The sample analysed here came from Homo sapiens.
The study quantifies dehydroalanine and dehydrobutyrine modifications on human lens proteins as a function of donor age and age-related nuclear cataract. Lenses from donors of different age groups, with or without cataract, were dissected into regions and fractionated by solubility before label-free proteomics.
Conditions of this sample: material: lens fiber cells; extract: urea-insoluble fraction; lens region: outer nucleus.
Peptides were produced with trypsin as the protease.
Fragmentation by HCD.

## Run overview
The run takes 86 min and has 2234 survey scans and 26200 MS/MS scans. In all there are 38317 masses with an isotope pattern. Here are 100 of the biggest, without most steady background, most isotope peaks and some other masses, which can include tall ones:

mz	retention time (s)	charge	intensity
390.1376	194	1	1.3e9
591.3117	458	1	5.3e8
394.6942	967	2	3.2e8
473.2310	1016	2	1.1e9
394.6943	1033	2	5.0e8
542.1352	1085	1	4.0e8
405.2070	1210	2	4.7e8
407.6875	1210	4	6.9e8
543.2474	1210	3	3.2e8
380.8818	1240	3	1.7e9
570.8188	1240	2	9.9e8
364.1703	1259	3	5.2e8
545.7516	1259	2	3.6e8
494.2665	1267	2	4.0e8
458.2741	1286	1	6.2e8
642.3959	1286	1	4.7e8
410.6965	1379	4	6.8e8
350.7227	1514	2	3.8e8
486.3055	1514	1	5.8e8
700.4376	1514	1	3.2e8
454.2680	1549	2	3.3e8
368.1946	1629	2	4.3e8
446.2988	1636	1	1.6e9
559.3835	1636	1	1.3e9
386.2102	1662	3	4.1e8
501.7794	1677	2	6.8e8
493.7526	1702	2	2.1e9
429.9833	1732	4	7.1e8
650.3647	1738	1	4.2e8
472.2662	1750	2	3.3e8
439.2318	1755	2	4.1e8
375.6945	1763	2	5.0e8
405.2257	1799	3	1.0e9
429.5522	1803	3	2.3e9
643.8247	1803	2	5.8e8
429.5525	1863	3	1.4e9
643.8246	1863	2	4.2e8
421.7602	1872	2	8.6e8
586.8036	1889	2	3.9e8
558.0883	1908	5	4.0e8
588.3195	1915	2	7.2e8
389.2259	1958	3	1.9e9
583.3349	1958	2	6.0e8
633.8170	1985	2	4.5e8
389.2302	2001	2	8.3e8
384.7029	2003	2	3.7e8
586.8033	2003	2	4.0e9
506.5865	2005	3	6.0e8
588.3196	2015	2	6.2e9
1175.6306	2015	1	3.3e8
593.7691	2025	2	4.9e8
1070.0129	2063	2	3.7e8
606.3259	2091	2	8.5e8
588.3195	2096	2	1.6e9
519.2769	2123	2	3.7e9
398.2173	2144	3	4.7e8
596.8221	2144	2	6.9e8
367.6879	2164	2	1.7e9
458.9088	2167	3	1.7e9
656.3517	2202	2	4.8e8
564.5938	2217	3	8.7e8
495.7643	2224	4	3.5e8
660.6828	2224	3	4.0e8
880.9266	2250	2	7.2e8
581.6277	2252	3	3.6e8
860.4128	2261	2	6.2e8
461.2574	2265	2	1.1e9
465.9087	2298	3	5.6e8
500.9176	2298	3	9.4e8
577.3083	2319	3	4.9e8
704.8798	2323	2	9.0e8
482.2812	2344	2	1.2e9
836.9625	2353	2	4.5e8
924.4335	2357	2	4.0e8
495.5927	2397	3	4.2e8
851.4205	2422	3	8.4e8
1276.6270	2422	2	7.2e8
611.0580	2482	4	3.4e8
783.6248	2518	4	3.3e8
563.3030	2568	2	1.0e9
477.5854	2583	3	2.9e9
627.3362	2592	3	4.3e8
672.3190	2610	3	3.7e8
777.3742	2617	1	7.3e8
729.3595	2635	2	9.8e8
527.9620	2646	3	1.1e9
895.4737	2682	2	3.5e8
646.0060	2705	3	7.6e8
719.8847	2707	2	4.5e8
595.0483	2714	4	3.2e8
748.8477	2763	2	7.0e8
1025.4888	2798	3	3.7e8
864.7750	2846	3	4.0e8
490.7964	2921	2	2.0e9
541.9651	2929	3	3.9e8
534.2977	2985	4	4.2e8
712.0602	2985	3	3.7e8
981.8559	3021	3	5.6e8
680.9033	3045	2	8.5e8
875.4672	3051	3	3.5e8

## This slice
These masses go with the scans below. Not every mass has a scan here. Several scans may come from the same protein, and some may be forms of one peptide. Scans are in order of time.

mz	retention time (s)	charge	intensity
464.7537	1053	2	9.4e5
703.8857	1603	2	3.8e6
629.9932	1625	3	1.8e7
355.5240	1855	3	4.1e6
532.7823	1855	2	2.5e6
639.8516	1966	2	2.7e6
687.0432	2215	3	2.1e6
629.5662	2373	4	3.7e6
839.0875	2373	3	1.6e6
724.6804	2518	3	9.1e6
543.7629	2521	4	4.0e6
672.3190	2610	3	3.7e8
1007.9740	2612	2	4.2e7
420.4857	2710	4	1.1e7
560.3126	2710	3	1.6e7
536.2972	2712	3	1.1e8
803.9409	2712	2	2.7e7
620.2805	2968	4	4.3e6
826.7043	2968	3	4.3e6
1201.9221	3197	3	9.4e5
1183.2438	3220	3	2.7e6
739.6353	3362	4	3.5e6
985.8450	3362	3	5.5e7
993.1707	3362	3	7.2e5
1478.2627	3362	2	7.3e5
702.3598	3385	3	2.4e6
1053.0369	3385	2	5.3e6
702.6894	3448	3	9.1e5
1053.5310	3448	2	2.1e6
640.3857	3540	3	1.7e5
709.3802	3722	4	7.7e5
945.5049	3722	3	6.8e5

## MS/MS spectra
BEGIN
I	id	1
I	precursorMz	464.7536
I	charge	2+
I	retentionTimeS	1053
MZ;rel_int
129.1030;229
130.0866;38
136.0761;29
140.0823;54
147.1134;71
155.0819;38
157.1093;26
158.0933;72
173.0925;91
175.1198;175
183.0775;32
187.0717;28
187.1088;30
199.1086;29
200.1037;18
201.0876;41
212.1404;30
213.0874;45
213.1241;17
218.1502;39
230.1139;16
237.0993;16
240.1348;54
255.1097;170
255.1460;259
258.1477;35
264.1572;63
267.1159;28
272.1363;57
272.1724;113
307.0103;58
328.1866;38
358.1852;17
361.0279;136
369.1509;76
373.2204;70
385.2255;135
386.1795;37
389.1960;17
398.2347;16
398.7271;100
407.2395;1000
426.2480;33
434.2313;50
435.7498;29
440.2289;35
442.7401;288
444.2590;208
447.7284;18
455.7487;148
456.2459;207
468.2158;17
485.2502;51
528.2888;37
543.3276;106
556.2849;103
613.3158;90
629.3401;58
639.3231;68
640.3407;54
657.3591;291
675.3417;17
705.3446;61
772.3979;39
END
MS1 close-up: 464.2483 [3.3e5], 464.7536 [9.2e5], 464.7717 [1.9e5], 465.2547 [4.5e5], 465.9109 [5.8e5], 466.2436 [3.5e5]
Best match: DRNVATPR
Confidence: 99%
Annotated peaks: y1 at 175.1198; y2 at 272.1724; y3 at 373.2204; y4 at 444.2590; y5 at 543.3276; y7 2+ at 407.2395; b2 at 272.1363; b3 at 386.1795; b4 at 485.2502; b5 at 556.2849; y1-H2O at 157.1093; y1-NH3 at 158.0933; y2-NH3 at 255.1460; y4-H2O at 426.2480; y6-NH3 at 640.3407; y7-H2O 2+ at 398.2347; y7-NH3 2+ at 398.7271; b2-NH3 at 255.1097; b3-NH3 at 369.1509; b6-H2O at 639.3231; a3 at 358.1852; a5 at 528.2888; parent-H2O 2+ at 455.7487; int AT-H2O at 155.0819; int AT at 173.0925; int TP at 199.1086

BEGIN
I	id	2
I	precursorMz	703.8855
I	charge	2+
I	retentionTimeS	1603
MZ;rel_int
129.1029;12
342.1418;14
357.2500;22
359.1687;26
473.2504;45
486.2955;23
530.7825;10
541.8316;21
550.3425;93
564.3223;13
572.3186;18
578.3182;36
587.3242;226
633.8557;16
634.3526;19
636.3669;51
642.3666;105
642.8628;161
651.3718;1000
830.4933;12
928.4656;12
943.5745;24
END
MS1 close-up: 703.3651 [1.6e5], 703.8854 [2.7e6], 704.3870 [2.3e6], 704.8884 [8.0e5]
Best match: SDRLM[+57.0215]SFRPIK
Confidence: 35%
Annotated peaks: y3 at 357.2500; b3 at 359.1687; y1-H2O at 129.1029; y10-H2O 2+ at 651.3718; b3-NH3 at 342.1418

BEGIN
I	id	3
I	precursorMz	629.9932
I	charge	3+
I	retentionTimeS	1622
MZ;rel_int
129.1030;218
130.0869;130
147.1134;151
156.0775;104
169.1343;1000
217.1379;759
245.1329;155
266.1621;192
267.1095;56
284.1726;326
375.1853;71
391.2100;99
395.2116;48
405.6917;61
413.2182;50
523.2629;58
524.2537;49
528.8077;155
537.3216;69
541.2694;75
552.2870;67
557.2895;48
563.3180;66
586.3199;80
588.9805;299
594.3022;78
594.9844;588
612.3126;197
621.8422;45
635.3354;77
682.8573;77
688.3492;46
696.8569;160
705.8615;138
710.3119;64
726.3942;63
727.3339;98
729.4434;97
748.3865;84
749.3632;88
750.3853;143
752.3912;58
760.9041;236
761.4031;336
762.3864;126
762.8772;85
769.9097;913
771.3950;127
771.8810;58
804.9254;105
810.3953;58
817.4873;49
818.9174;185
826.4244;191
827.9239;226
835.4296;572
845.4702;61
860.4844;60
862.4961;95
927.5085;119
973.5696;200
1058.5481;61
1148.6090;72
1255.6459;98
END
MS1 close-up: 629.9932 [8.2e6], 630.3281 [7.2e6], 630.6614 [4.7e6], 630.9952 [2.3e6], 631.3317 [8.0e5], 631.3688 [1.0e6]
Best match: LMSFRPIKM[+57.0215]DAQEHK
Confidence: 70%
Lower-ranked matches: LMSFRPIK[+57.0215]MDAQEHK (5%)
Too few site-determining ions to place the modification firmly.
Annotated peaks for the leading candidate: y1 at 147.1134; y2 at 284.1726; y3 at 413.2182; y4 at 541.2694; y5 at 612.3126; y6 at 727.3339; b2 at 245.1329; b5 at 635.3354; b7 at 845.4702; b8 at 973.5696; y1-H2O at 129.1030; y1-NH3 at 130.0869; y2-H2O at 266.1621; y4-H2O at 523.2629; y4-NH3 at 524.2537; y5-H2O at 594.3022; y6-NH3 at 710.3119; y11-NH3 2+ at 696.8569; a2 at 217.1379; int SFR at 391.2100

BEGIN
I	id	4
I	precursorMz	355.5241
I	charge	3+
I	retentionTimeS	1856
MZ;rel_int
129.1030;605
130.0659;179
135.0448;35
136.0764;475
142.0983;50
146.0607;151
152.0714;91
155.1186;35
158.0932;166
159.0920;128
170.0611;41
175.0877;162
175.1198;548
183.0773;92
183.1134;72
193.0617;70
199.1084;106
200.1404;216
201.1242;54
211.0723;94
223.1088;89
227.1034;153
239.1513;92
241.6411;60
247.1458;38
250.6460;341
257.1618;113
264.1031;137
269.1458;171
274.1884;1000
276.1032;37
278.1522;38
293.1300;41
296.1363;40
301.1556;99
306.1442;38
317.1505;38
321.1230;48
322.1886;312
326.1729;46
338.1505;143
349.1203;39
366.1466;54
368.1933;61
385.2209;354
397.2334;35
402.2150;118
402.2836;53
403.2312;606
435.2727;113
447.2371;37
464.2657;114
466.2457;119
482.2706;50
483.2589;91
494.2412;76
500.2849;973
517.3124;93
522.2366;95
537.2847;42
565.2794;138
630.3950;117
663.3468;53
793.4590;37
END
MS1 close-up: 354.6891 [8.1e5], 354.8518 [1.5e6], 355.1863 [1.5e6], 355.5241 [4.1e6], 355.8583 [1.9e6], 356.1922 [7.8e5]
Best match: AKW[+15.9949]YPEVR
Confidence: 90%
Annotated peaks: y1 at 175.1198; y2 at 274.1884; y3 at 403.2312; y4 at 500.2849; y4 2+ at 250.6460; y5 at 663.3468; b2 at 200.1404; b3 at 402.2150; b4 at 565.2794; y1-NH3 at 158.0932; y2-NH3 at 257.1618; y3-H2O at 385.2209; y4-H2O at 482.2706; y4-NH3 at 483.2589; y4-H2O 2+ at 241.6411; b2-NH3 at 183.1134; a4 at 537.2847; int PE-CO at 199.1084; int PE at 227.1034; int PEV at 326.1729; int W[+15.9949]Y-CO at 338.1505; int W[+15.9949]Y at 366.1466; int KW[+15.9949]Y at 494.2412; Y immonium at 136.0764; W immonium at 159.0920

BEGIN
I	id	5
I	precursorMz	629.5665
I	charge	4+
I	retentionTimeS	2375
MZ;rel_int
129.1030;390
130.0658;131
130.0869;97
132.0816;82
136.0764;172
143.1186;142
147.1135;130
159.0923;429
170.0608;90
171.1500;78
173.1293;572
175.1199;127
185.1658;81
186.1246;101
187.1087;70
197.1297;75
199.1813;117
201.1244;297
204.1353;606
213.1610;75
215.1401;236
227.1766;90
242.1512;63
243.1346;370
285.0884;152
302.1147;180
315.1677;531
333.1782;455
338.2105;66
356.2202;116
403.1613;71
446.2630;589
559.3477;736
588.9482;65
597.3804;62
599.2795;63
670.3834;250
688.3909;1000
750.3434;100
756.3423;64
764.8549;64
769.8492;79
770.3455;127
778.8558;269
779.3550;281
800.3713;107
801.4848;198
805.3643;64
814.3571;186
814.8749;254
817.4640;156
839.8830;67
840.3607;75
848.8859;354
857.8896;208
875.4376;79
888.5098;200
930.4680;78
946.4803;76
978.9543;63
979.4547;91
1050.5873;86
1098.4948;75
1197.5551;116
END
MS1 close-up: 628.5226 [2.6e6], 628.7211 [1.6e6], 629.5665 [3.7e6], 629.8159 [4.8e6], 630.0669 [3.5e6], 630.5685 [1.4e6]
Best match: WN[+0.9840]TEDKVSHVSTGGGASLELLEGK
Confidence: 98%
Annotated peaks: y1 at 147.1135; y2 at 204.1353; y3 at 333.1782; y4 at 446.2630; y5 at 559.3477; y6 at 688.3909; y8 at 888.5098; b2 at 302.1147; b3 at 403.1613; b9 at 1098.4948; b10 at 1197.5551; b10 2+ at 599.2795; b14 2+ at 750.3434; b15 2+ at 778.8558; b17 2+ at 857.8896; b19 2+ at 978.9543; y1-H2O at 129.1030; y1-NH3 at 130.0869; y2-H2O at 186.1246; y2-NH3 at 187.1087; y3-H2O at 315.1677; y6-H2O at 670.3834; b2-NH3 at 285.0884; b15-H2O 2+ at 769.8492; b15-NH3 2+ at 770.3455; b16-H2O 2+ at 805.3643; b17-H2O 2+ at 848.8859; int SL-CO at 173.1293; int LL-CO at 199.1813; int SL at 201.1244; int LE-CO at 215.1401; int LL at 227.1766; int LE at 243.1346; int LEL-H2O at 338.2105; int LEL at 356.2202; W immonium at 159.0923; b15 2+ 13C at 779.3550; b19 2+ 13C at 979.4547

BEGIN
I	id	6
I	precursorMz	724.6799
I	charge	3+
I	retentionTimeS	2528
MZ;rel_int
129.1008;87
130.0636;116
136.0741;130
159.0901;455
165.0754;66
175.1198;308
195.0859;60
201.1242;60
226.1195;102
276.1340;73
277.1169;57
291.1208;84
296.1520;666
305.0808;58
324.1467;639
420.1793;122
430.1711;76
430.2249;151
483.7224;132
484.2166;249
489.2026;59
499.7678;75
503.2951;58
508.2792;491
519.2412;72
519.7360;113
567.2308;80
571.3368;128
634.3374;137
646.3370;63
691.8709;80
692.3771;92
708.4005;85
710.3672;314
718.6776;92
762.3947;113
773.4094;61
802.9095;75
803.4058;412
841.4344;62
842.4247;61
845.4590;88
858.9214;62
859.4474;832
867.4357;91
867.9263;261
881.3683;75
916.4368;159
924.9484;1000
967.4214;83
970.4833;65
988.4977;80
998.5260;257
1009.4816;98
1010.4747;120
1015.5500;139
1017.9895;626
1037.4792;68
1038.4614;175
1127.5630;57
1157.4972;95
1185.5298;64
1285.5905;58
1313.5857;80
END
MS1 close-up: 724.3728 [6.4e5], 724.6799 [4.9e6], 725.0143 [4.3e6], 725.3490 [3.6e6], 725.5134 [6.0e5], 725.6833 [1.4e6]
Best match: HWNEWGAFQ[+0.9840]PQMQSLRR
Confidence: 99%
Annotated peaks: y1 at 175.1198; y8 at 1015.5500; y8 2+ at 508.2792; y10 2+ at 646.3370; y12 2+ at 710.3672; y13 2+ at 803.4058; y14 2+ at 867.9263; y15 2+ at 924.9484; y16 2+ at 1017.9895; b2 at 324.1467; b4 at 567.2308; b7 at 881.3683; y6-NH3 at 773.4094; y8-NH3 at 998.5260; y8-NH3 2+ at 499.7678; y9-NH3 at 1127.5630; y14-H2O 2+ at 858.9214; y15-NH3 2+ at 916.4368; y16-NH3 2+ at 1009.4816; b3-H2O at 420.1793; a2 at 296.1520; parent-H2O 3+ at 718.6776; int SL at 201.1242; int PQ at 226.1195; int GAF at 276.1340; int FQ[+0.9840] at 277.1169; int WNE at 430.1711; W immonium at 159.0901

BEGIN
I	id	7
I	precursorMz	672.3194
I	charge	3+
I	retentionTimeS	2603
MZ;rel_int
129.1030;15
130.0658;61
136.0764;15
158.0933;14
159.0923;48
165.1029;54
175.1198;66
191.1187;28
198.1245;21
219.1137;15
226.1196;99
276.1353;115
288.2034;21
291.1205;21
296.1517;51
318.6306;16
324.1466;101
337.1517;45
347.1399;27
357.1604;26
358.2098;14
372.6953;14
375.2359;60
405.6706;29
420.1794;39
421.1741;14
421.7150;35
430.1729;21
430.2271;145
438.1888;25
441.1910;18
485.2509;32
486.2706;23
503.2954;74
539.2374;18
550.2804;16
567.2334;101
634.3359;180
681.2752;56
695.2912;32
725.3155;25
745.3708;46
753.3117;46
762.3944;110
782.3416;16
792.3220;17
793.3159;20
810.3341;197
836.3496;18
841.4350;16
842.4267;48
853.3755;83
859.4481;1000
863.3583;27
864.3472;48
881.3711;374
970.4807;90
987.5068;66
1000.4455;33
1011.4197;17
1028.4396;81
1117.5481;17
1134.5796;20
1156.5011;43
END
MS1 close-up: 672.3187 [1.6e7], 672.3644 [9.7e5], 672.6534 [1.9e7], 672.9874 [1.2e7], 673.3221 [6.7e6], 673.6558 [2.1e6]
Relative to scan 6, the neutral mass is about 157.08 Da lighter. Recurring here: that scan's b2, b4, b7 and y1.
Best match: HWNEWGAFQPQMQSLR
Confidence: 99%
Annotated peaks: y1 at 175.1198; y2 at 288.2034; y3 at 375.2359; y4 at 503.2954; y5 at 634.3359; y6 at 762.3944; y7 at 859.4481; y7 2+ at 430.2271; y8 at 987.5068; y9 at 1134.5796; b2 at 324.1466; b3 at 438.1888; b4 at 567.2334; b5 at 753.3117; b6 at 810.3341; b6 2+ at 405.6706; b7 at 881.3711; b7 2+ at 441.1910; b8 at 1028.4396; b9 at 1156.5011; y1-NH3 at 158.0933; y3-NH3 at 358.2098; y4-NH3 at 486.2706; y6-NH3 at 745.3708; y6-H2O 2+ at 372.6953; y7-H2O at 841.4350; y7-NH3 at 842.4267; y7-NH3 2+ at 421.7150; y8-NH3 at 970.4807; y8-H2O 2+ at 485.2509; y9-NH3 at 1117.5481; b3-H2O at 420.1794; b6-H2O at 792.3220; b7-H2O at 863.3583; b7-NH3 at 864.3472; b8-NH3 at 1011.4197; a2 at 296.1517; a4 at 539.2374; a5 at 725.3155; a6 at 782.3416; a7 at 853.3755; a8 at 1000.4455; int AF-CO at 191.1187; int QP-CO at 198.1245; int AF at 219.1137; int QP at 226.1196; int FQ at 276.1353; int MQS at 347.1399; int PQM at 357.1604; int WNE at 430.1729; W immonium at 159.0923

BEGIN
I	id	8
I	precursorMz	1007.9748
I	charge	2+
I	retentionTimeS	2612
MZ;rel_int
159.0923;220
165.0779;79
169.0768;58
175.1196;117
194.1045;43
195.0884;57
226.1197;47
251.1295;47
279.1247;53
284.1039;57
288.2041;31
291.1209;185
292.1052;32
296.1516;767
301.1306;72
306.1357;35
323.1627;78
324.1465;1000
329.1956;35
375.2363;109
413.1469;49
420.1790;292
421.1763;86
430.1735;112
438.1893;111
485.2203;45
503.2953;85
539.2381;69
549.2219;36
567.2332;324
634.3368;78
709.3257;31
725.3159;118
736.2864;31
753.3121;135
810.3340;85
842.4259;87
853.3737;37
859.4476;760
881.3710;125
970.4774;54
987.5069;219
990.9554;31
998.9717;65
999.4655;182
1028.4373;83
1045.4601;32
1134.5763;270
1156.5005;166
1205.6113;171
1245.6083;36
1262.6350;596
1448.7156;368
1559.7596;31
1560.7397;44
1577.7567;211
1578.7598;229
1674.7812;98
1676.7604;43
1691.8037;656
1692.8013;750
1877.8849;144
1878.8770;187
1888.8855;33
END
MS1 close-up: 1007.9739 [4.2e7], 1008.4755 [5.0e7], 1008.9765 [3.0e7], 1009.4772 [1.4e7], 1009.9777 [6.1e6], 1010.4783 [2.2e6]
The same neutral mass as scan 7, at another charge and at about the same time. The peaks in common include scan 7's y1, y2, y3, y4, y5, y7, y8 and y9.
Best match: HWNEWGAFQPQMQSLR
Confidence: 99%
Annotated peaks: y1 at 175.1196; y2 at 288.2041; y3 at 375.2363; y4 at 503.2953; y5 at 634.3368; y7 at 859.4476; y8 at 987.5069; y9 at 1134.5763; y10 at 1205.6113; y11 at 1262.6350; y12 at 1448.7156; y13 at 1577.7567; y14 at 1691.8037; y15 at 1877.8849; b2 at 324.1465; b3 at 438.1893; b4 at 567.2332; b5 at 753.3121; b6 at 810.3340; b7 at 881.3710; b8 at 1028.4373; b9 at 1156.5005; y7-NH3 at 842.4259; y8-NH3 at 970.4774; y11-NH3 at 1245.6083; y13-H2O at 1559.7596; y13-NH3 at 1560.7397; y14-NH3 at 1674.7812; b2-H2O at 306.1357; b3-H2O at 420.1790; b4-H2O at 549.2219; b5-NH3 at 736.2864; a2 at 296.1516; a4 at 539.2381; a5 at 725.3159; a7 at 853.3737; parent-H2O 2+ at 998.9717; parent-NH3 2+ at 999.4655; int QP at 226.1197; int WN at 301.1306; int WNE at 430.1735; int QPQM at 485.2203; W immonium at 159.0923; y13 13C at 1578.7598; y14 13C at 1692.8013; y15 13C at 1878.8770

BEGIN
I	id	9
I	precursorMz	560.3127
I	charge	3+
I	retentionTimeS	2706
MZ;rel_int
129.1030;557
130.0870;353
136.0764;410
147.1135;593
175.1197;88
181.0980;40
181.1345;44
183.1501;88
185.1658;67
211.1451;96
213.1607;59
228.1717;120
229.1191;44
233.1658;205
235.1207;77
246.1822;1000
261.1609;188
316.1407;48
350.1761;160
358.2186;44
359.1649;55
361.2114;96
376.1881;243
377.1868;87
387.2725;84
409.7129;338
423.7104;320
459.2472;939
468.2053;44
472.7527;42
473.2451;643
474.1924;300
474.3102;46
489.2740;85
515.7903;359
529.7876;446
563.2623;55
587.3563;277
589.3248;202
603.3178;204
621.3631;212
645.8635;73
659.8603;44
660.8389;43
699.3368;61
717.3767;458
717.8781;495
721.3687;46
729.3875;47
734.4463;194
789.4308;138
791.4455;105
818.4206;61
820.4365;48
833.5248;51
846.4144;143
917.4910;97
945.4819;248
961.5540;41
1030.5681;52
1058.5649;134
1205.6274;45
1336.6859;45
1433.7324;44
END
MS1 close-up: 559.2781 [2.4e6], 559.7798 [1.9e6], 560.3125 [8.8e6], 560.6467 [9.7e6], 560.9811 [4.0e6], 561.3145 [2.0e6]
Best match: FIP[+15.9949]RENGVYLIDVK
Confidence: 35%
Annotated peaks: y1 at 147.1135; y2 at 246.1822; y3 at 361.2114; b2 at 261.1609; b10 at 1205.6274; b10 2+ at 603.3178; b11 2+ at 659.8603; b12 at 1433.7324; b12 2+ at 717.3767; y1-H2O at 129.1030; y1-NH3 at 130.0870; y2-H2O at 228.1717; a2 at 233.1658; Y immonium at 136.0764; b12 2+ 13C at 717.8781

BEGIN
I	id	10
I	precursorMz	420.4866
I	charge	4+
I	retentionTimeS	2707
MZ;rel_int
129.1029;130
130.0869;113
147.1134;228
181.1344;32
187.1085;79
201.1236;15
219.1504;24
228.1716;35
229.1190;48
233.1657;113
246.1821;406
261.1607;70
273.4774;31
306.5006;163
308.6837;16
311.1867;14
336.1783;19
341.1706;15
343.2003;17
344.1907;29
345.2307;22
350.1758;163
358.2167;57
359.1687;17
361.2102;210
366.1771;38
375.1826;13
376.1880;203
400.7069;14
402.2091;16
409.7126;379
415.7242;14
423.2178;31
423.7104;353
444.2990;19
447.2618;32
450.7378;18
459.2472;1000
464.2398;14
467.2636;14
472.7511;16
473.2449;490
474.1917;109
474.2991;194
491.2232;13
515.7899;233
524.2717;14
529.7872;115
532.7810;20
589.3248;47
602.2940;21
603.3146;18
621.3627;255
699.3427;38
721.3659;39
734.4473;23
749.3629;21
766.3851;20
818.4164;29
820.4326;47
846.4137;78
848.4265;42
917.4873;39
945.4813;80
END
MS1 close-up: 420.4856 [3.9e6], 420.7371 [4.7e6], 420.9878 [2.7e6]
Best match: FIP[+15.9949]RENGVYLIDVK
Confidence: 35%
Annotated peaks: y1 at 147.1134; y2 at 246.1821; y3 at 361.2102; y4 at 474.2991; b2 at 261.1607; y1-H2O at 129.1029; y1-NH3 at 130.0869; y2-H2O at 228.1716; y3-H2O at 343.2003; a2 at 233.1657

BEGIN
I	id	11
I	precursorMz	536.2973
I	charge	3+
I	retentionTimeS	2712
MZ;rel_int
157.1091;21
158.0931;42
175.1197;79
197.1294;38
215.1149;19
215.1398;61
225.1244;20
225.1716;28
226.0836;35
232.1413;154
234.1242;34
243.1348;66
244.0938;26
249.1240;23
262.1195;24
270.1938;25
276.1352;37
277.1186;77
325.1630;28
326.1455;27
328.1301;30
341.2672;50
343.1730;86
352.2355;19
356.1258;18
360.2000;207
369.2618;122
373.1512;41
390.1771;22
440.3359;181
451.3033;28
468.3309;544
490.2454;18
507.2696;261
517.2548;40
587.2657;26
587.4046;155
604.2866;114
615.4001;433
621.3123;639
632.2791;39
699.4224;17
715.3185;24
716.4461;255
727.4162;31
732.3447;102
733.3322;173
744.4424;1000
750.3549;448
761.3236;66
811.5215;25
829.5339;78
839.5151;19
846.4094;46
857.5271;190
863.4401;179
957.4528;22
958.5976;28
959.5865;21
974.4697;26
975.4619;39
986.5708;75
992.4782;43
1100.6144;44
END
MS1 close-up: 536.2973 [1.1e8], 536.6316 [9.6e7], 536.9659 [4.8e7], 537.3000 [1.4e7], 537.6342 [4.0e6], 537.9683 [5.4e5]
Best match: RLVVFELENFQGR
Confidence: 99%
Annotated peaks: y1 at 175.1197; y2 at 232.1413; y3 at 360.2000; y4 at 507.2696; y5 at 621.3123; y6 at 750.3549; y7 at 863.4401; y8 at 992.4782; b2 at 270.1938; b3 at 369.2618; b4 at 468.3309; b5 at 615.4001; b6 at 744.4424; b7 at 857.5271; b8 at 986.5708; b9 at 1100.6144; y1-H2O at 157.1091; y1-NH3 at 158.0931; y2-NH3 at 215.1149; y3-NH3 at 343.1730; y4-NH3 at 490.2454; y5-NH3 at 604.2866; y6-H2O at 732.3447; y6-NH3 at 733.3322; y7-NH3 at 846.4094; y8-H2O at 974.4697; y8-NH3 at 975.4619; b3-NH3 at 352.2355; b4-NH3 at 451.3033; b6-NH3 at 727.4162; b7-H2O at 839.5151; a3 at 341.2672; a4 at 440.3359; a5 at 587.4046; a6 at 716.4461; a7 at 829.5339; int EL-CO at 215.1398; int EL-H2O at 225.1244; int EN-H2O at 226.0836; int NF-CO at 234.1242; int EL at 243.1348; int EN at 244.0938; int FE-CO at 249.1240; int NF at 262.1195; int FQ at 276.1352; int FE at 277.1186; int NFQ at 390.1771

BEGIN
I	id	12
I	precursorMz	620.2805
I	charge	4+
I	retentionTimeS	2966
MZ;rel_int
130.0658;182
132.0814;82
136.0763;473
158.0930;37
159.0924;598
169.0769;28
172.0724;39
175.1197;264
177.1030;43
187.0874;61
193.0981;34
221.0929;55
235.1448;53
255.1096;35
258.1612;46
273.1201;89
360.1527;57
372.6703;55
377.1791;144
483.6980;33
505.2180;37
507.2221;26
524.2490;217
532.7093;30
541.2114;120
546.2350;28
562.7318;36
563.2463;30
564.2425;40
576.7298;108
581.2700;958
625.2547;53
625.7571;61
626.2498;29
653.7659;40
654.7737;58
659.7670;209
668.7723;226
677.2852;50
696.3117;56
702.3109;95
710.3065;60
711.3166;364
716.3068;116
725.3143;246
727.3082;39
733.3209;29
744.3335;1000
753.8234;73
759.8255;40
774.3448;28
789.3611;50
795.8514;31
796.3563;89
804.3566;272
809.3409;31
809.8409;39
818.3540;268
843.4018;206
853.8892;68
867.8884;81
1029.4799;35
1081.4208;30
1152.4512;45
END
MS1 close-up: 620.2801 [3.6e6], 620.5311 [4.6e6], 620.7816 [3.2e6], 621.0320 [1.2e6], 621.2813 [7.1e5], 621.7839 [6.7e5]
Best match: GNTIEIQGDDAPSLWVYGFSDR with a calcium ion in place of two protons (+37.947 Da) (unlocalised)
Confidence: 90%
Annotated peaks: y1 at 175.1197; y3 at 377.1791; y4 at 524.2490; y5 at 581.2700; y6 at 744.3335; y6 2+ at 372.6703; y7 at 843.4018; y8 at 1029.4799; b2 at 172.0724; b3 at 273.1201; b10 at 1081.4208; b11 at 1152.4512; y1-NH3 at 158.0930; y3-NH3 at 360.1527; y4-NH3 at 507.2221; y5-NH3 at 564.2425; y6-NH3 at 727.3082; b3-H2O at 255.1096; int YG-CO at 193.0981; int YG at 221.0929; Y immonium at 136.0763; W immonium at 159.0924

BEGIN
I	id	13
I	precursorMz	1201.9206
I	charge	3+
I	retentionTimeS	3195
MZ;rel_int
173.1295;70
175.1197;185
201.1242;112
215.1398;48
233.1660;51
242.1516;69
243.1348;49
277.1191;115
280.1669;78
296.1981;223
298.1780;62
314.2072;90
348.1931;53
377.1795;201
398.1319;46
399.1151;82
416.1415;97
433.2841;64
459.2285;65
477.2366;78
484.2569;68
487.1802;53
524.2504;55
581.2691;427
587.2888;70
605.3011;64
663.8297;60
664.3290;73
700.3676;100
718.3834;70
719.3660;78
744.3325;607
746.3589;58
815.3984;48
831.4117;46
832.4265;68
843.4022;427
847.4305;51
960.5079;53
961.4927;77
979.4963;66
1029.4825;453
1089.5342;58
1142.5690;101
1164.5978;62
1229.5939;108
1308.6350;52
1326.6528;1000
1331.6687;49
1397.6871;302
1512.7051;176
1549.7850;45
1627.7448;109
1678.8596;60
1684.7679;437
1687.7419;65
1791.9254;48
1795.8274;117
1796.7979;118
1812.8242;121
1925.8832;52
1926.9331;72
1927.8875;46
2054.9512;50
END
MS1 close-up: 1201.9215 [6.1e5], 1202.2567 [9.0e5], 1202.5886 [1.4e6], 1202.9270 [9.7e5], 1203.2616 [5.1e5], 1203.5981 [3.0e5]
Relative to scan 12, this peptide measures about 1125.65 Da heavier. Recurring here: that scan's y1, y3, y4, y5, y6, y7 and y8.
Best match: ISLFEGANFK[+57.0215]GNTIEIQGDDAPSLWVYGFSDR
Confidence: 65%
Annotated peaks: y1 at 175.1197; y3 at 377.1795; y4 at 524.2504; y5 at 581.2691; y6 at 744.3325; y7 at 843.4022; y8 at 1029.4825; y9 at 1142.5690; y10 at 1229.5939; y11 at 1326.6528; y11 2+ at 663.8297; y12 at 1397.6871; y13 at 1512.7051; y14 at 1627.7448; y15 at 1684.7679; y16 at 1812.8242; y18 at 2054.9512; b2 at 201.1242; b3 at 314.2072; b7 at 718.3834; b8 at 832.4265; b9 at 979.4963; b10 at 1164.5978; b15 at 1678.8596; b16 at 1791.9254; b17 2+ at 960.5079; y11-H2O at 1308.6350; b3-H2O at 296.1981; b7-H2O at 700.3676; b8-NH3 at 815.3984; b9-H2O at 961.4927; b15-NH3 2+ at 831.4117; a2 at 173.1295; int TI at 215.1398; int IQ at 242.1516; int IE at 243.1348; int FE at 277.1191; int PSL-H2O at 280.1669; int PSL at 298.1780; int SLF at 348.1931; int QGDD at 416.1415; int SLFE at 477.2366; int PSLW at 484.2569; y11 2+ 13C at 664.3290

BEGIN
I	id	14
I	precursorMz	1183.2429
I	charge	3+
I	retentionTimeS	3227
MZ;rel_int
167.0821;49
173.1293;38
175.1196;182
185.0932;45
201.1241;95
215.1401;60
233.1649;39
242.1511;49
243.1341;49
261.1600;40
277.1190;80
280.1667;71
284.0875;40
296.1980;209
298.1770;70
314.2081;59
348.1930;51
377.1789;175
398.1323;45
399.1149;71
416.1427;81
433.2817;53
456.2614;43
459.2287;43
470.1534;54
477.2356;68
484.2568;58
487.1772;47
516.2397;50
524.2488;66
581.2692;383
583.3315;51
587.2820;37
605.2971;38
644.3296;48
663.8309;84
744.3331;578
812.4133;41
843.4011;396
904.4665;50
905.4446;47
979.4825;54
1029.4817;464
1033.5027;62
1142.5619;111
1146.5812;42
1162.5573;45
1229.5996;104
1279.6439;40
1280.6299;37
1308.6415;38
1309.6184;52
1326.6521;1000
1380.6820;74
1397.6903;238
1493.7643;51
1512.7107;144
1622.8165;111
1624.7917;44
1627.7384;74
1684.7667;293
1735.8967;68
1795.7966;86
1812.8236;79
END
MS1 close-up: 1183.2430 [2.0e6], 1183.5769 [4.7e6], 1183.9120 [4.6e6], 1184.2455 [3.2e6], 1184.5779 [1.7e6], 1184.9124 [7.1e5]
Compared with scan 12, the neutral mass is about 1069.61 Da heavier. Shared peaks include that scan's y1, y3, y4, y5, y6, y7 and y8.
Best match: ISLFEGANFKGN[+0.9840]TIEIQGDDAPSLWVYGFSDR
Confidence: 80%
Lower-ranked matches: ISLFEGAN[+0.9840]FKGNTIEIQGDDAPSLWVYGFSDR (10%)
Too few site-determining ions to place the modification firmly.
Annotated peaks for the leading candidate: y1 at 175.1196; y3 at 377.1789; y4 at 524.2488; y5 at 581.2692; y6 at 744.3331; y7 at 843.4011; y8 at 1029.4817; y9 at 1142.5619; y10 at 1229.5996; y11 at 1326.6521; y11 2+ at 663.8309; y12 at 1397.6903; y13 at 1512.7107; y14 at 1627.7384; y15 at 1684.7667; y16 at 1812.8236; b2 at 201.1241; b3 at 314.2081; b9 at 979.4825; b12 at 1279.6439; b13 at 1380.6820; b14 at 1493.7643; b15 at 1622.8165; b16 at 1735.8967; y11-H2O at 1308.6415; y11-NH3 at 1309.6184; y16-NH3 at 1795.7966; b3-H2O at 296.1980; a2 at 173.1293; int PS-H2O at 167.0821; int PS at 185.0932; int TI at 215.1401; int LF-CO at 233.1649; int IQ at 242.1511; int IE at 243.1341; int LF at 261.1600; int FE at 277.1190; int PSL-H2O at 280.1667; int PSL at 298.1770; int SLF at 348.1930; int QGDD at 416.1427; int SLFE at 477.2356; int PSLW at 484.2568

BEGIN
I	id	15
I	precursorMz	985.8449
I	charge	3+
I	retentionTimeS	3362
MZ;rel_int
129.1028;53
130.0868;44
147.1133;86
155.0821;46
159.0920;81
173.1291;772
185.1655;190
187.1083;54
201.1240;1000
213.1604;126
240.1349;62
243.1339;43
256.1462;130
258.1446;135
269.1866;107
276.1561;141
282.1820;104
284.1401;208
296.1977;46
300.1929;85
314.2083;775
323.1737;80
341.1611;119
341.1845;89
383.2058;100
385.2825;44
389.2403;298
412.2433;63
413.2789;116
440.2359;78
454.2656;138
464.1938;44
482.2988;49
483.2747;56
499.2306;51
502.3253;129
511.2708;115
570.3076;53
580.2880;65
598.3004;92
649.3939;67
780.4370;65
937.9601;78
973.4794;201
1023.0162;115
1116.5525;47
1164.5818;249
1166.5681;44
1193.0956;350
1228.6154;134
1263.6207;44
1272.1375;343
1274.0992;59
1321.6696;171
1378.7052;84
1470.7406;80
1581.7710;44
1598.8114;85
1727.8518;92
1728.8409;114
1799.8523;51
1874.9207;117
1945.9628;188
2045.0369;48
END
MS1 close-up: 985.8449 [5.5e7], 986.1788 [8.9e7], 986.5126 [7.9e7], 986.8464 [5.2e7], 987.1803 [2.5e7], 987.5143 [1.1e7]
Best match: SIIVSAGPWVAFEQSNFRGEMFILEK
Confidence: 99%
Annotated peaks: y1 at 147.1133; y2 at 276.1561; y3 at 389.2403; y4 at 502.3253; y5 at 649.3939; y6 at 780.4370; y12 at 1470.7406; y13 at 1598.8114; y14 at 1727.8518; y15 at 1874.9207; y15 2+ at 937.9601; y16 at 1945.9628; y16 2+ at 973.4794; y17 at 2045.0369; y17 2+ at 1023.0162; y19 2+ at 1164.5818; y20 2+ at 1193.0956; y21 2+ at 1228.6154; y22 2+ at 1272.1375; y23 2+ at 1321.6696; b2 at 201.1240; b3 at 314.2083; b4 at 413.2789; y1-H2O at 129.1028; y1-NH3 at 130.0868; y2-H2O at 258.1446; y13-NH3 at 1581.7710; y22-NH3 2+ at 1263.6207; b3-H2O at 296.1977; b5-H2O at 482.2988; a2 at 173.1291; a4 at 385.2825; int GP at 155.0821; int IV-CO at 185.1655; int VS at 187.1083; int IV at 213.1604; int LE at 243.1339; int PW-CO at 256.1462; int IVS-H2O at 282.1820; int PW at 284.1401; int IVS at 300.1929; int GPW at 341.1611; W immonium at 159.0920; y14 13C at 1728.8409

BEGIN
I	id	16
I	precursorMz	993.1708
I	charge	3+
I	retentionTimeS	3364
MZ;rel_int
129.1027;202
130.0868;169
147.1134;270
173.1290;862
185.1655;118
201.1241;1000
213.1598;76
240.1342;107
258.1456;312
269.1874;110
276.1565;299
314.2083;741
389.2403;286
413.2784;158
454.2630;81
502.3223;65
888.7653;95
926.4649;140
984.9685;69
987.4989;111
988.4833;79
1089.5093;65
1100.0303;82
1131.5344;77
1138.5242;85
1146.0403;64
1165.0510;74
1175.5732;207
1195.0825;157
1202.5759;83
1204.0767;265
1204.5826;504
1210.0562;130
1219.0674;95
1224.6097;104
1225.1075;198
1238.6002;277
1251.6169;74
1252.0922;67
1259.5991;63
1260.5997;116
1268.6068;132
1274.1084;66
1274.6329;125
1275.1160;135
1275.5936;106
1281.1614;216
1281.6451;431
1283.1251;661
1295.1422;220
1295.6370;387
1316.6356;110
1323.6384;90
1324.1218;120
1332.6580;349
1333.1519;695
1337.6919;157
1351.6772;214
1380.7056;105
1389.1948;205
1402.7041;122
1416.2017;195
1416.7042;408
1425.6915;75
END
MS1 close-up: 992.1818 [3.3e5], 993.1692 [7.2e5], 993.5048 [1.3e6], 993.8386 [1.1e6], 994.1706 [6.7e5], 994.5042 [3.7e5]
Best match: SIIVSAGPWVAFEQSNFRGEMFILEK, carrying a sodium ion in place of a proton (+21.982 Da) at an undetermined site
Confidence: 40%
Annotated peaks: y1 at 147.1134; y2 at 276.1565; y3 at 389.2403; y4 at 502.3223; y8 at 988.4833; y19 2+ at 1175.5732; y20 2+ at 1204.0767; y22 2+ at 1283.1251; y23 2+ at 1332.6580; y23 3+ at 888.7653; y24 2+ at 1389.1948; y24 3+ at 926.4649; b2 at 201.1241; b3 at 314.2083; b4 at 413.2784; b21 2+ at 1165.0510; b22 2+ at 1238.6002; b23 2+ at 1295.1422; b24 2+ at 1351.6772; b25 2+ at 1416.2017; y1-H2O at 129.1027; y1-NH3 at 130.0868; y2-H2O at 258.1456; y10-NH3 at 1274.6329; y20-H2O 2+ at 1195.0825; y22-H2O 2+ at 1274.1084; y23-H2O 2+ at 1323.6384; a2 at 173.1290; parent-NH3 3+ at 987.4989; int IV-CO at 185.1655; int IV at 213.1598; y20 2+ 13C at 1204.5826; b23 2+ 13C at 1295.6370; y23 2+ 13C at 1333.1519; b25 2+ 13C at 1416.7042

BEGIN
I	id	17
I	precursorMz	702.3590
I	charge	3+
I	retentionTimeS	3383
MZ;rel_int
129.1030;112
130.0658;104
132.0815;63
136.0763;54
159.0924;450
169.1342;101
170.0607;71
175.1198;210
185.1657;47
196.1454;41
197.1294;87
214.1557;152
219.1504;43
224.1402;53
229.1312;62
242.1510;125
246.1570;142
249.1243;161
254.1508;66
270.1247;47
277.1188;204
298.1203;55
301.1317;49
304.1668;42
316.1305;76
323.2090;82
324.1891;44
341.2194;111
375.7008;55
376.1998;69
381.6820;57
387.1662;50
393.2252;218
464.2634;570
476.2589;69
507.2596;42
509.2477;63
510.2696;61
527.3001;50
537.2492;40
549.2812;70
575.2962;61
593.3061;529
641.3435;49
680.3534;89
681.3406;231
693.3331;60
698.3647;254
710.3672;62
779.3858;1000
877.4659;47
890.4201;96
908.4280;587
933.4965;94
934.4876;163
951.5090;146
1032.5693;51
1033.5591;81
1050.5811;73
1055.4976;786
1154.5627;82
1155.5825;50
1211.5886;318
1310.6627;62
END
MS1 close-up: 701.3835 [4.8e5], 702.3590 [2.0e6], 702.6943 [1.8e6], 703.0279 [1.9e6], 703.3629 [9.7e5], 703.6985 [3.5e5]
Best match: QIVWNGPVGVFEWEAFAR
Confidence: 99%
Annotated peaks: y1 at 175.1198; y2 at 246.1570; y3 at 393.2252; y4 at 464.2634; y5 at 593.3061; y6 at 779.3858; y7 at 908.4280; y8 at 1055.4976; y9 at 1154.5627; y10 at 1211.5886; y11 at 1310.6627; b2 at 242.1510; b3 at 341.2194; b4 at 527.3001; b5 at 641.3435; b6 at 698.3647; b9 at 951.5090; b10 at 1050.5811; y2-NH3 at 229.1312; y3-NH3 at 376.1998; y5-H2O at 575.2962; y6-NH3 2+ at 381.6820; y7-H2O at 890.4201; b2-H2O at 224.1402; b3-H2O at 323.2090; b3-NH3 at 324.1891; b4-NH3 at 510.2696; b6-H2O at 680.3534; b6-NH3 at 681.3406; b8-NH3 at 877.4659; b9-H2O at 933.4965; b9-NH3 at 934.4876; b10-H2O at 1032.5693; b10-NH3 at 1033.5591; a2 at 214.1557; int PV-CO at 169.1342; int PV at 197.1294; int FE-CO at 249.1243; int GPV at 254.1508; int FE at 277.1188; int EW-H2O at 298.1203; int WN at 301.1317; int GVF at 304.1668; int EW at 316.1305; int WEA at 387.1662; W immonium at 159.0924

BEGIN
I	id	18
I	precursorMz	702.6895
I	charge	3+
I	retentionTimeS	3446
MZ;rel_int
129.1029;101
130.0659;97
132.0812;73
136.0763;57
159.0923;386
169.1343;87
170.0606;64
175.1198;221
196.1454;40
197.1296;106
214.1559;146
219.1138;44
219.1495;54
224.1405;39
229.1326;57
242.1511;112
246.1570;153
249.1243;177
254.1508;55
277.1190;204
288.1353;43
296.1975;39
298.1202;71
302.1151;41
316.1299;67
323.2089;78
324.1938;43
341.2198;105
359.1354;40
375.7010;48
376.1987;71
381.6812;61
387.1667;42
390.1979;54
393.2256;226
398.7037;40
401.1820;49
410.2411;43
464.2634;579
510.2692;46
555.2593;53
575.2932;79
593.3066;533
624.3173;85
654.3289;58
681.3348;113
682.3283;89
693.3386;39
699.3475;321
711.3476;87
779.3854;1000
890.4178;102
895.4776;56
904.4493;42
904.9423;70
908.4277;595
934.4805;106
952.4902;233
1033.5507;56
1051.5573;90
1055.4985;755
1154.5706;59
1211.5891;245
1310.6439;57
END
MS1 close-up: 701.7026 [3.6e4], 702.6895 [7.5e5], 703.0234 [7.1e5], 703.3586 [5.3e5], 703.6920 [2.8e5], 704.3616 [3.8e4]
Compared with scan 17, this peptide measures about 0.99 Da heavier. The peaks in common include scan 17's y3, y4, y5, y6, y7, y8, y9 and y10. Shifted by that mass: scan 17's b6 to 699.3475, b9 to 952.4902, b10 to 1051.5573.
Best match: QIVWN[+0.9840]GPVGVFEWEAFAR
Confidence: 95%
Annotated peaks: y1 at 175.1198; y2 at 246.1570; y3 at 393.2256; y4 at 464.2634; y5 at 593.3066; y6 at 779.3854; y6 2+ at 390.1979; y7 at 908.4277; y8 at 1055.4985; y9 at 1154.5706; y10 at 1211.5891; b2 at 242.1511; b3 at 341.2198; b6 at 699.3475; b8 at 895.4776; b9 at 952.4902; b10 at 1051.5573; y2-NH3 at 229.1326; y3-NH3 at 376.1987; y5-H2O at 575.2932; y6-NH3 2+ at 381.6812; y7-H2O at 890.4178; b2-H2O at 224.1405; b3-H2O at 323.2089; b3-NH3 at 324.1938; b4-NH3 at 510.2692; b5-H2O at 624.3173; b6-H2O at 681.3348; b6-NH3 at 682.3283; b9-H2O at 934.4805; b10-H2O at 1033.5507; a2 at 214.1559; int PV-CO at 169.1343; int PV at 197.1296; int AF at 219.1138; int FE-CO at 249.1243; int GPV at 254.1508; int FE at 277.1190; int EW-CO at 288.1353; int EW-H2O at 298.1202; int WN[+0.9840] at 302.1151; int EW at 316.1299; int WN[+0.9840]G at 359.1354; int WEA at 387.1667; int VWN[+0.9840] at 401.1820; W immonium at 159.0923

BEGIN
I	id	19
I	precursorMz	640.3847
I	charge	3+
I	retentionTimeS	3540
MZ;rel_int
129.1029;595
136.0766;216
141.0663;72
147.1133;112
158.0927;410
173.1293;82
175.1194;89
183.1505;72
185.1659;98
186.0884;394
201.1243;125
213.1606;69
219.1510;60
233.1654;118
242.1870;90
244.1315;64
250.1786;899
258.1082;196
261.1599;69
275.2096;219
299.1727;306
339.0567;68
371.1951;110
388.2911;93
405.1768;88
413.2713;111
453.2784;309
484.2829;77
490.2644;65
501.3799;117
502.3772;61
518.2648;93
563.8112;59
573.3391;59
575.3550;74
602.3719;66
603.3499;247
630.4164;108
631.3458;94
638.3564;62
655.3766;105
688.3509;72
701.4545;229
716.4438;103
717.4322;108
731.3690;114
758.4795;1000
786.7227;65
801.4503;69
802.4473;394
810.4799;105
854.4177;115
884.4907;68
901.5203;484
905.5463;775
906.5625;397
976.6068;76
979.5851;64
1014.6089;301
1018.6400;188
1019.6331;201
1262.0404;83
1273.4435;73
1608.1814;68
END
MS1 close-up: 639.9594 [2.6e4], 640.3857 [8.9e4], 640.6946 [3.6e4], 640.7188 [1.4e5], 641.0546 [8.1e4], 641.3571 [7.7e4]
Best match: NAIDKLFVLFGAEILKK
Confidence: 99%
Annotated peaks: y1 at 147.1133; y2 at 275.2096; y3 at 388.2911; y4 at 501.3799; y5 at 630.4164; y6 at 701.4545; y7 at 758.4795; y8 at 905.5463; y8 2+ at 453.2784; y9 at 1018.6400; y16 3+ at 602.3719; b2 at 186.0884; b3 at 299.1727; b6 at 655.3766; b7 at 802.4473; b8 at 901.5203; b9 at 1014.6089; y1-H2O at 129.1029; b6-NH3 at 638.3564; b8-NH3 at 884.4907; a2 at 158.0927; int VL-CO at 185.1659; int VL at 213.1606; int LF-CO at 233.1654; int KL at 242.1870; int DK at 244.1315; int GAE at 258.1082; int LF at 261.1599; int GAEI at 371.1951; int FGAE at 405.1768

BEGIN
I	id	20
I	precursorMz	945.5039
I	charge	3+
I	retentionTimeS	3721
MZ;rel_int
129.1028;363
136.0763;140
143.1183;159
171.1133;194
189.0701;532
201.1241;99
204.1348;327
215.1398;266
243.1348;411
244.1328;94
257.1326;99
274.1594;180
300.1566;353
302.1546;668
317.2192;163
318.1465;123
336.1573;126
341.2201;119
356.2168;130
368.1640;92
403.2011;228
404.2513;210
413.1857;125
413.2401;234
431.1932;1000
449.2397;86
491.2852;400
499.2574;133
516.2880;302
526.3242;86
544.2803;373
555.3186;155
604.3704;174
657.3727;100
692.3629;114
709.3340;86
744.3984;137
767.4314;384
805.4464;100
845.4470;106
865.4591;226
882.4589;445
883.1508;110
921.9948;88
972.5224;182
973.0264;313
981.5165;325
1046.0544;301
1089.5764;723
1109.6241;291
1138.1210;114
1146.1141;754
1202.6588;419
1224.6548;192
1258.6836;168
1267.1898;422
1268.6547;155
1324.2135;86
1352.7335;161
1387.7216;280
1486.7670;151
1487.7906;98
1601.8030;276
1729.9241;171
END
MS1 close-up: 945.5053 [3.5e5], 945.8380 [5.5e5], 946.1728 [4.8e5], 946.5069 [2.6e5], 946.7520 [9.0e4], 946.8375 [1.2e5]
Best match: MGIEILSFTIKDVYDKVDYLSSLGK
Confidence: 99%
Annotated peaks: y2 at 204.1348; y3 at 317.2192; y4 at 404.2513; y5 at 491.2852; y6 at 604.3704; y7 at 767.4314; y8 at 882.4589; y9 at 981.5165; y10 at 1109.6241; y10 2+ at 555.3186; y11 at 1224.6548; y12 at 1387.7216; y13 at 1486.7670; y14 at 1601.8030; y15 at 1729.9241; y15 2+ at 865.4591; y16 2+ at 921.9948; y17 2+ at 972.5224; y18 2+ at 1046.0544; y19 2+ at 1089.5764; y20 2+ at 1146.1141; y21 2+ at 1202.6588; y22 2+ at 1267.1898; b2 at 189.0701; b3 at 302.1546; b4 at 431.1932; b5 at 544.2803; b6 at 657.3727; b7 at 744.3984; y1-H2O at 129.1028; y22-NH3 2+ at 1258.6836; b4-H2O at 413.1857; a3 at 274.1594; a4 at 403.2011; a5 at 516.2880; int GI-CO at 143.1183; int GI at 171.1133; int LS at 201.1241; int TI at 215.1398; int IE at 243.1348; int GIE at 300.1566; int SFT-H2O at 318.1465; int SFT at 336.1573; int IEI at 356.2168; int GIEI at 413.2401; int LSFT at 449.2397; Y immonium at 136.0763; y17 2+ 13C at 973.0264

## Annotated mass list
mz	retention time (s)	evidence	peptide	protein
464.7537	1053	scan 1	DRNVATPR	PYGB (or a close relative)
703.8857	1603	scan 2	SDRLM[+57.0215]SFRPIK (only a guess)	CRYBB1, if the peptide is right
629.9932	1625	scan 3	LMSFRPIKM[+57.0215]DAQEHK (uncertain)	CRYBB1, if the peptide is right
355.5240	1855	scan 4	AKW[+15.9949]YPEVR	RAC1 (or a close relative)
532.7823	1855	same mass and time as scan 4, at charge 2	AKW[+15.9949]YPEVR	RAC1 (or a close relative)
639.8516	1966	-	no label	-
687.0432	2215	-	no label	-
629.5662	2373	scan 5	WN[+0.9840]TEDKVSHVSTGGGASLELLEGK	PGK1 (or a close relative)
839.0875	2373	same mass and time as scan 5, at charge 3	WN[+0.9840]TEDKVSHVSTGGGASLELLEGK	PGK1 (or a close relative)
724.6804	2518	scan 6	HWNEWGAFQ[+0.9840]PQMQSLRR	CRYBB1
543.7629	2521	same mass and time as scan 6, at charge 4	HWNEWGAFQ[+0.9840]PQMQSLRR	CRYBB1
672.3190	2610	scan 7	HWNEWGAFQPQMQSLR	CRYBB1
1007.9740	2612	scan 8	HWNEWGAFQPQMQSLR	CRYBB1
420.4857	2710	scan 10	FIP[+15.9949]RENGVYLIDVK (only a guess)	FLNA, if the peptide is right
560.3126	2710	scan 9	FIP[+15.9949]RENGVYLIDVK (only a guess)	FLNA, if the peptide is right
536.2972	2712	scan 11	RLVVFELENFQGR	CRYBB1
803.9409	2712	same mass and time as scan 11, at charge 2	RLVVFELENFQGR	CRYBB1
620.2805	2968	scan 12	GNTIEIQGDDAPSLWVYGFSDR + a calcium ion in place of two protons (+37.947 Da) (site open)	CRYBB1
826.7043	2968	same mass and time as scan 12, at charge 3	GNTIEIQGDDAPSLWVYGFSDR + a calcium ion in place of two protons (+37.947 Da) (site open)	CRYBB1
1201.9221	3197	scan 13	ISLFEGANFK[+57.0215]GNTIEIQGDDAPSLWVYGFSDR (uncertain)	CRYBB1, if the peptide is right
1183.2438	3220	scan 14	ISLFEGANFKGN[+0.9840]TIEIQGDDAPSLWVYGFSDR (site uncertain)	CRYBB1
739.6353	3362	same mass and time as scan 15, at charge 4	SIIVSAGPWVAFEQSNFRGEMFILEK	CRYBB1
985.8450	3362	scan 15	SIIVSAGPWVAFEQSNFRGEMFILEK	CRYBB1
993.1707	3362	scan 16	SIIVSAGPWVAFEQSNFRGEMFILEK + a sodium ion in place of a proton (+21.982 Da) (site open) (only a guess)	CRYBB1, if the peptide is right
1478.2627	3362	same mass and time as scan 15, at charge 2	SIIVSAGPWVAFEQSNFRGEMFILEK	CRYBB1
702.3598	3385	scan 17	QIVWNGPVGVFEWEAFAR	PGK1
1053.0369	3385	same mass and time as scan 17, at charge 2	QIVWNGPVGVFEWEAFAR	PGK1
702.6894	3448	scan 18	QIVWN[+0.9840]GPVGVFEWEAFAR	PGK1
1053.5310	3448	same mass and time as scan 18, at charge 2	QIVWN[+0.9840]GPVGVFEWEAFAR	PGK1
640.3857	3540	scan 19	NAIDKLFVLFGAEILKK	TALDO1
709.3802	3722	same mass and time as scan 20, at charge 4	MGIEILSFTIKDVYDKVDYLSSLGK	FLOT2
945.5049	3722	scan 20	MGIEILSFTIKDVYDKVDYLSSLGK	FLOT2

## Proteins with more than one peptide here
- Scans 5, 17 and 18: 2 peptides of Phosphoglycerate kinase 1 (PGK1, P00558). These scans cover residues 333-350 and 383-406 of its 417 residues. 1 of the peptides could also come from a close relative.
- Scans 6, 7, 8, 11, 12, 14 and 15: 6 peptides of Beta-crystallin B1 (CRYBB1, P53674). These scans cover residues 60-72, 93-118, 151-182 and 215-231 of its 252 residues. Scans 2, 3, 13 and 16 may belong here too.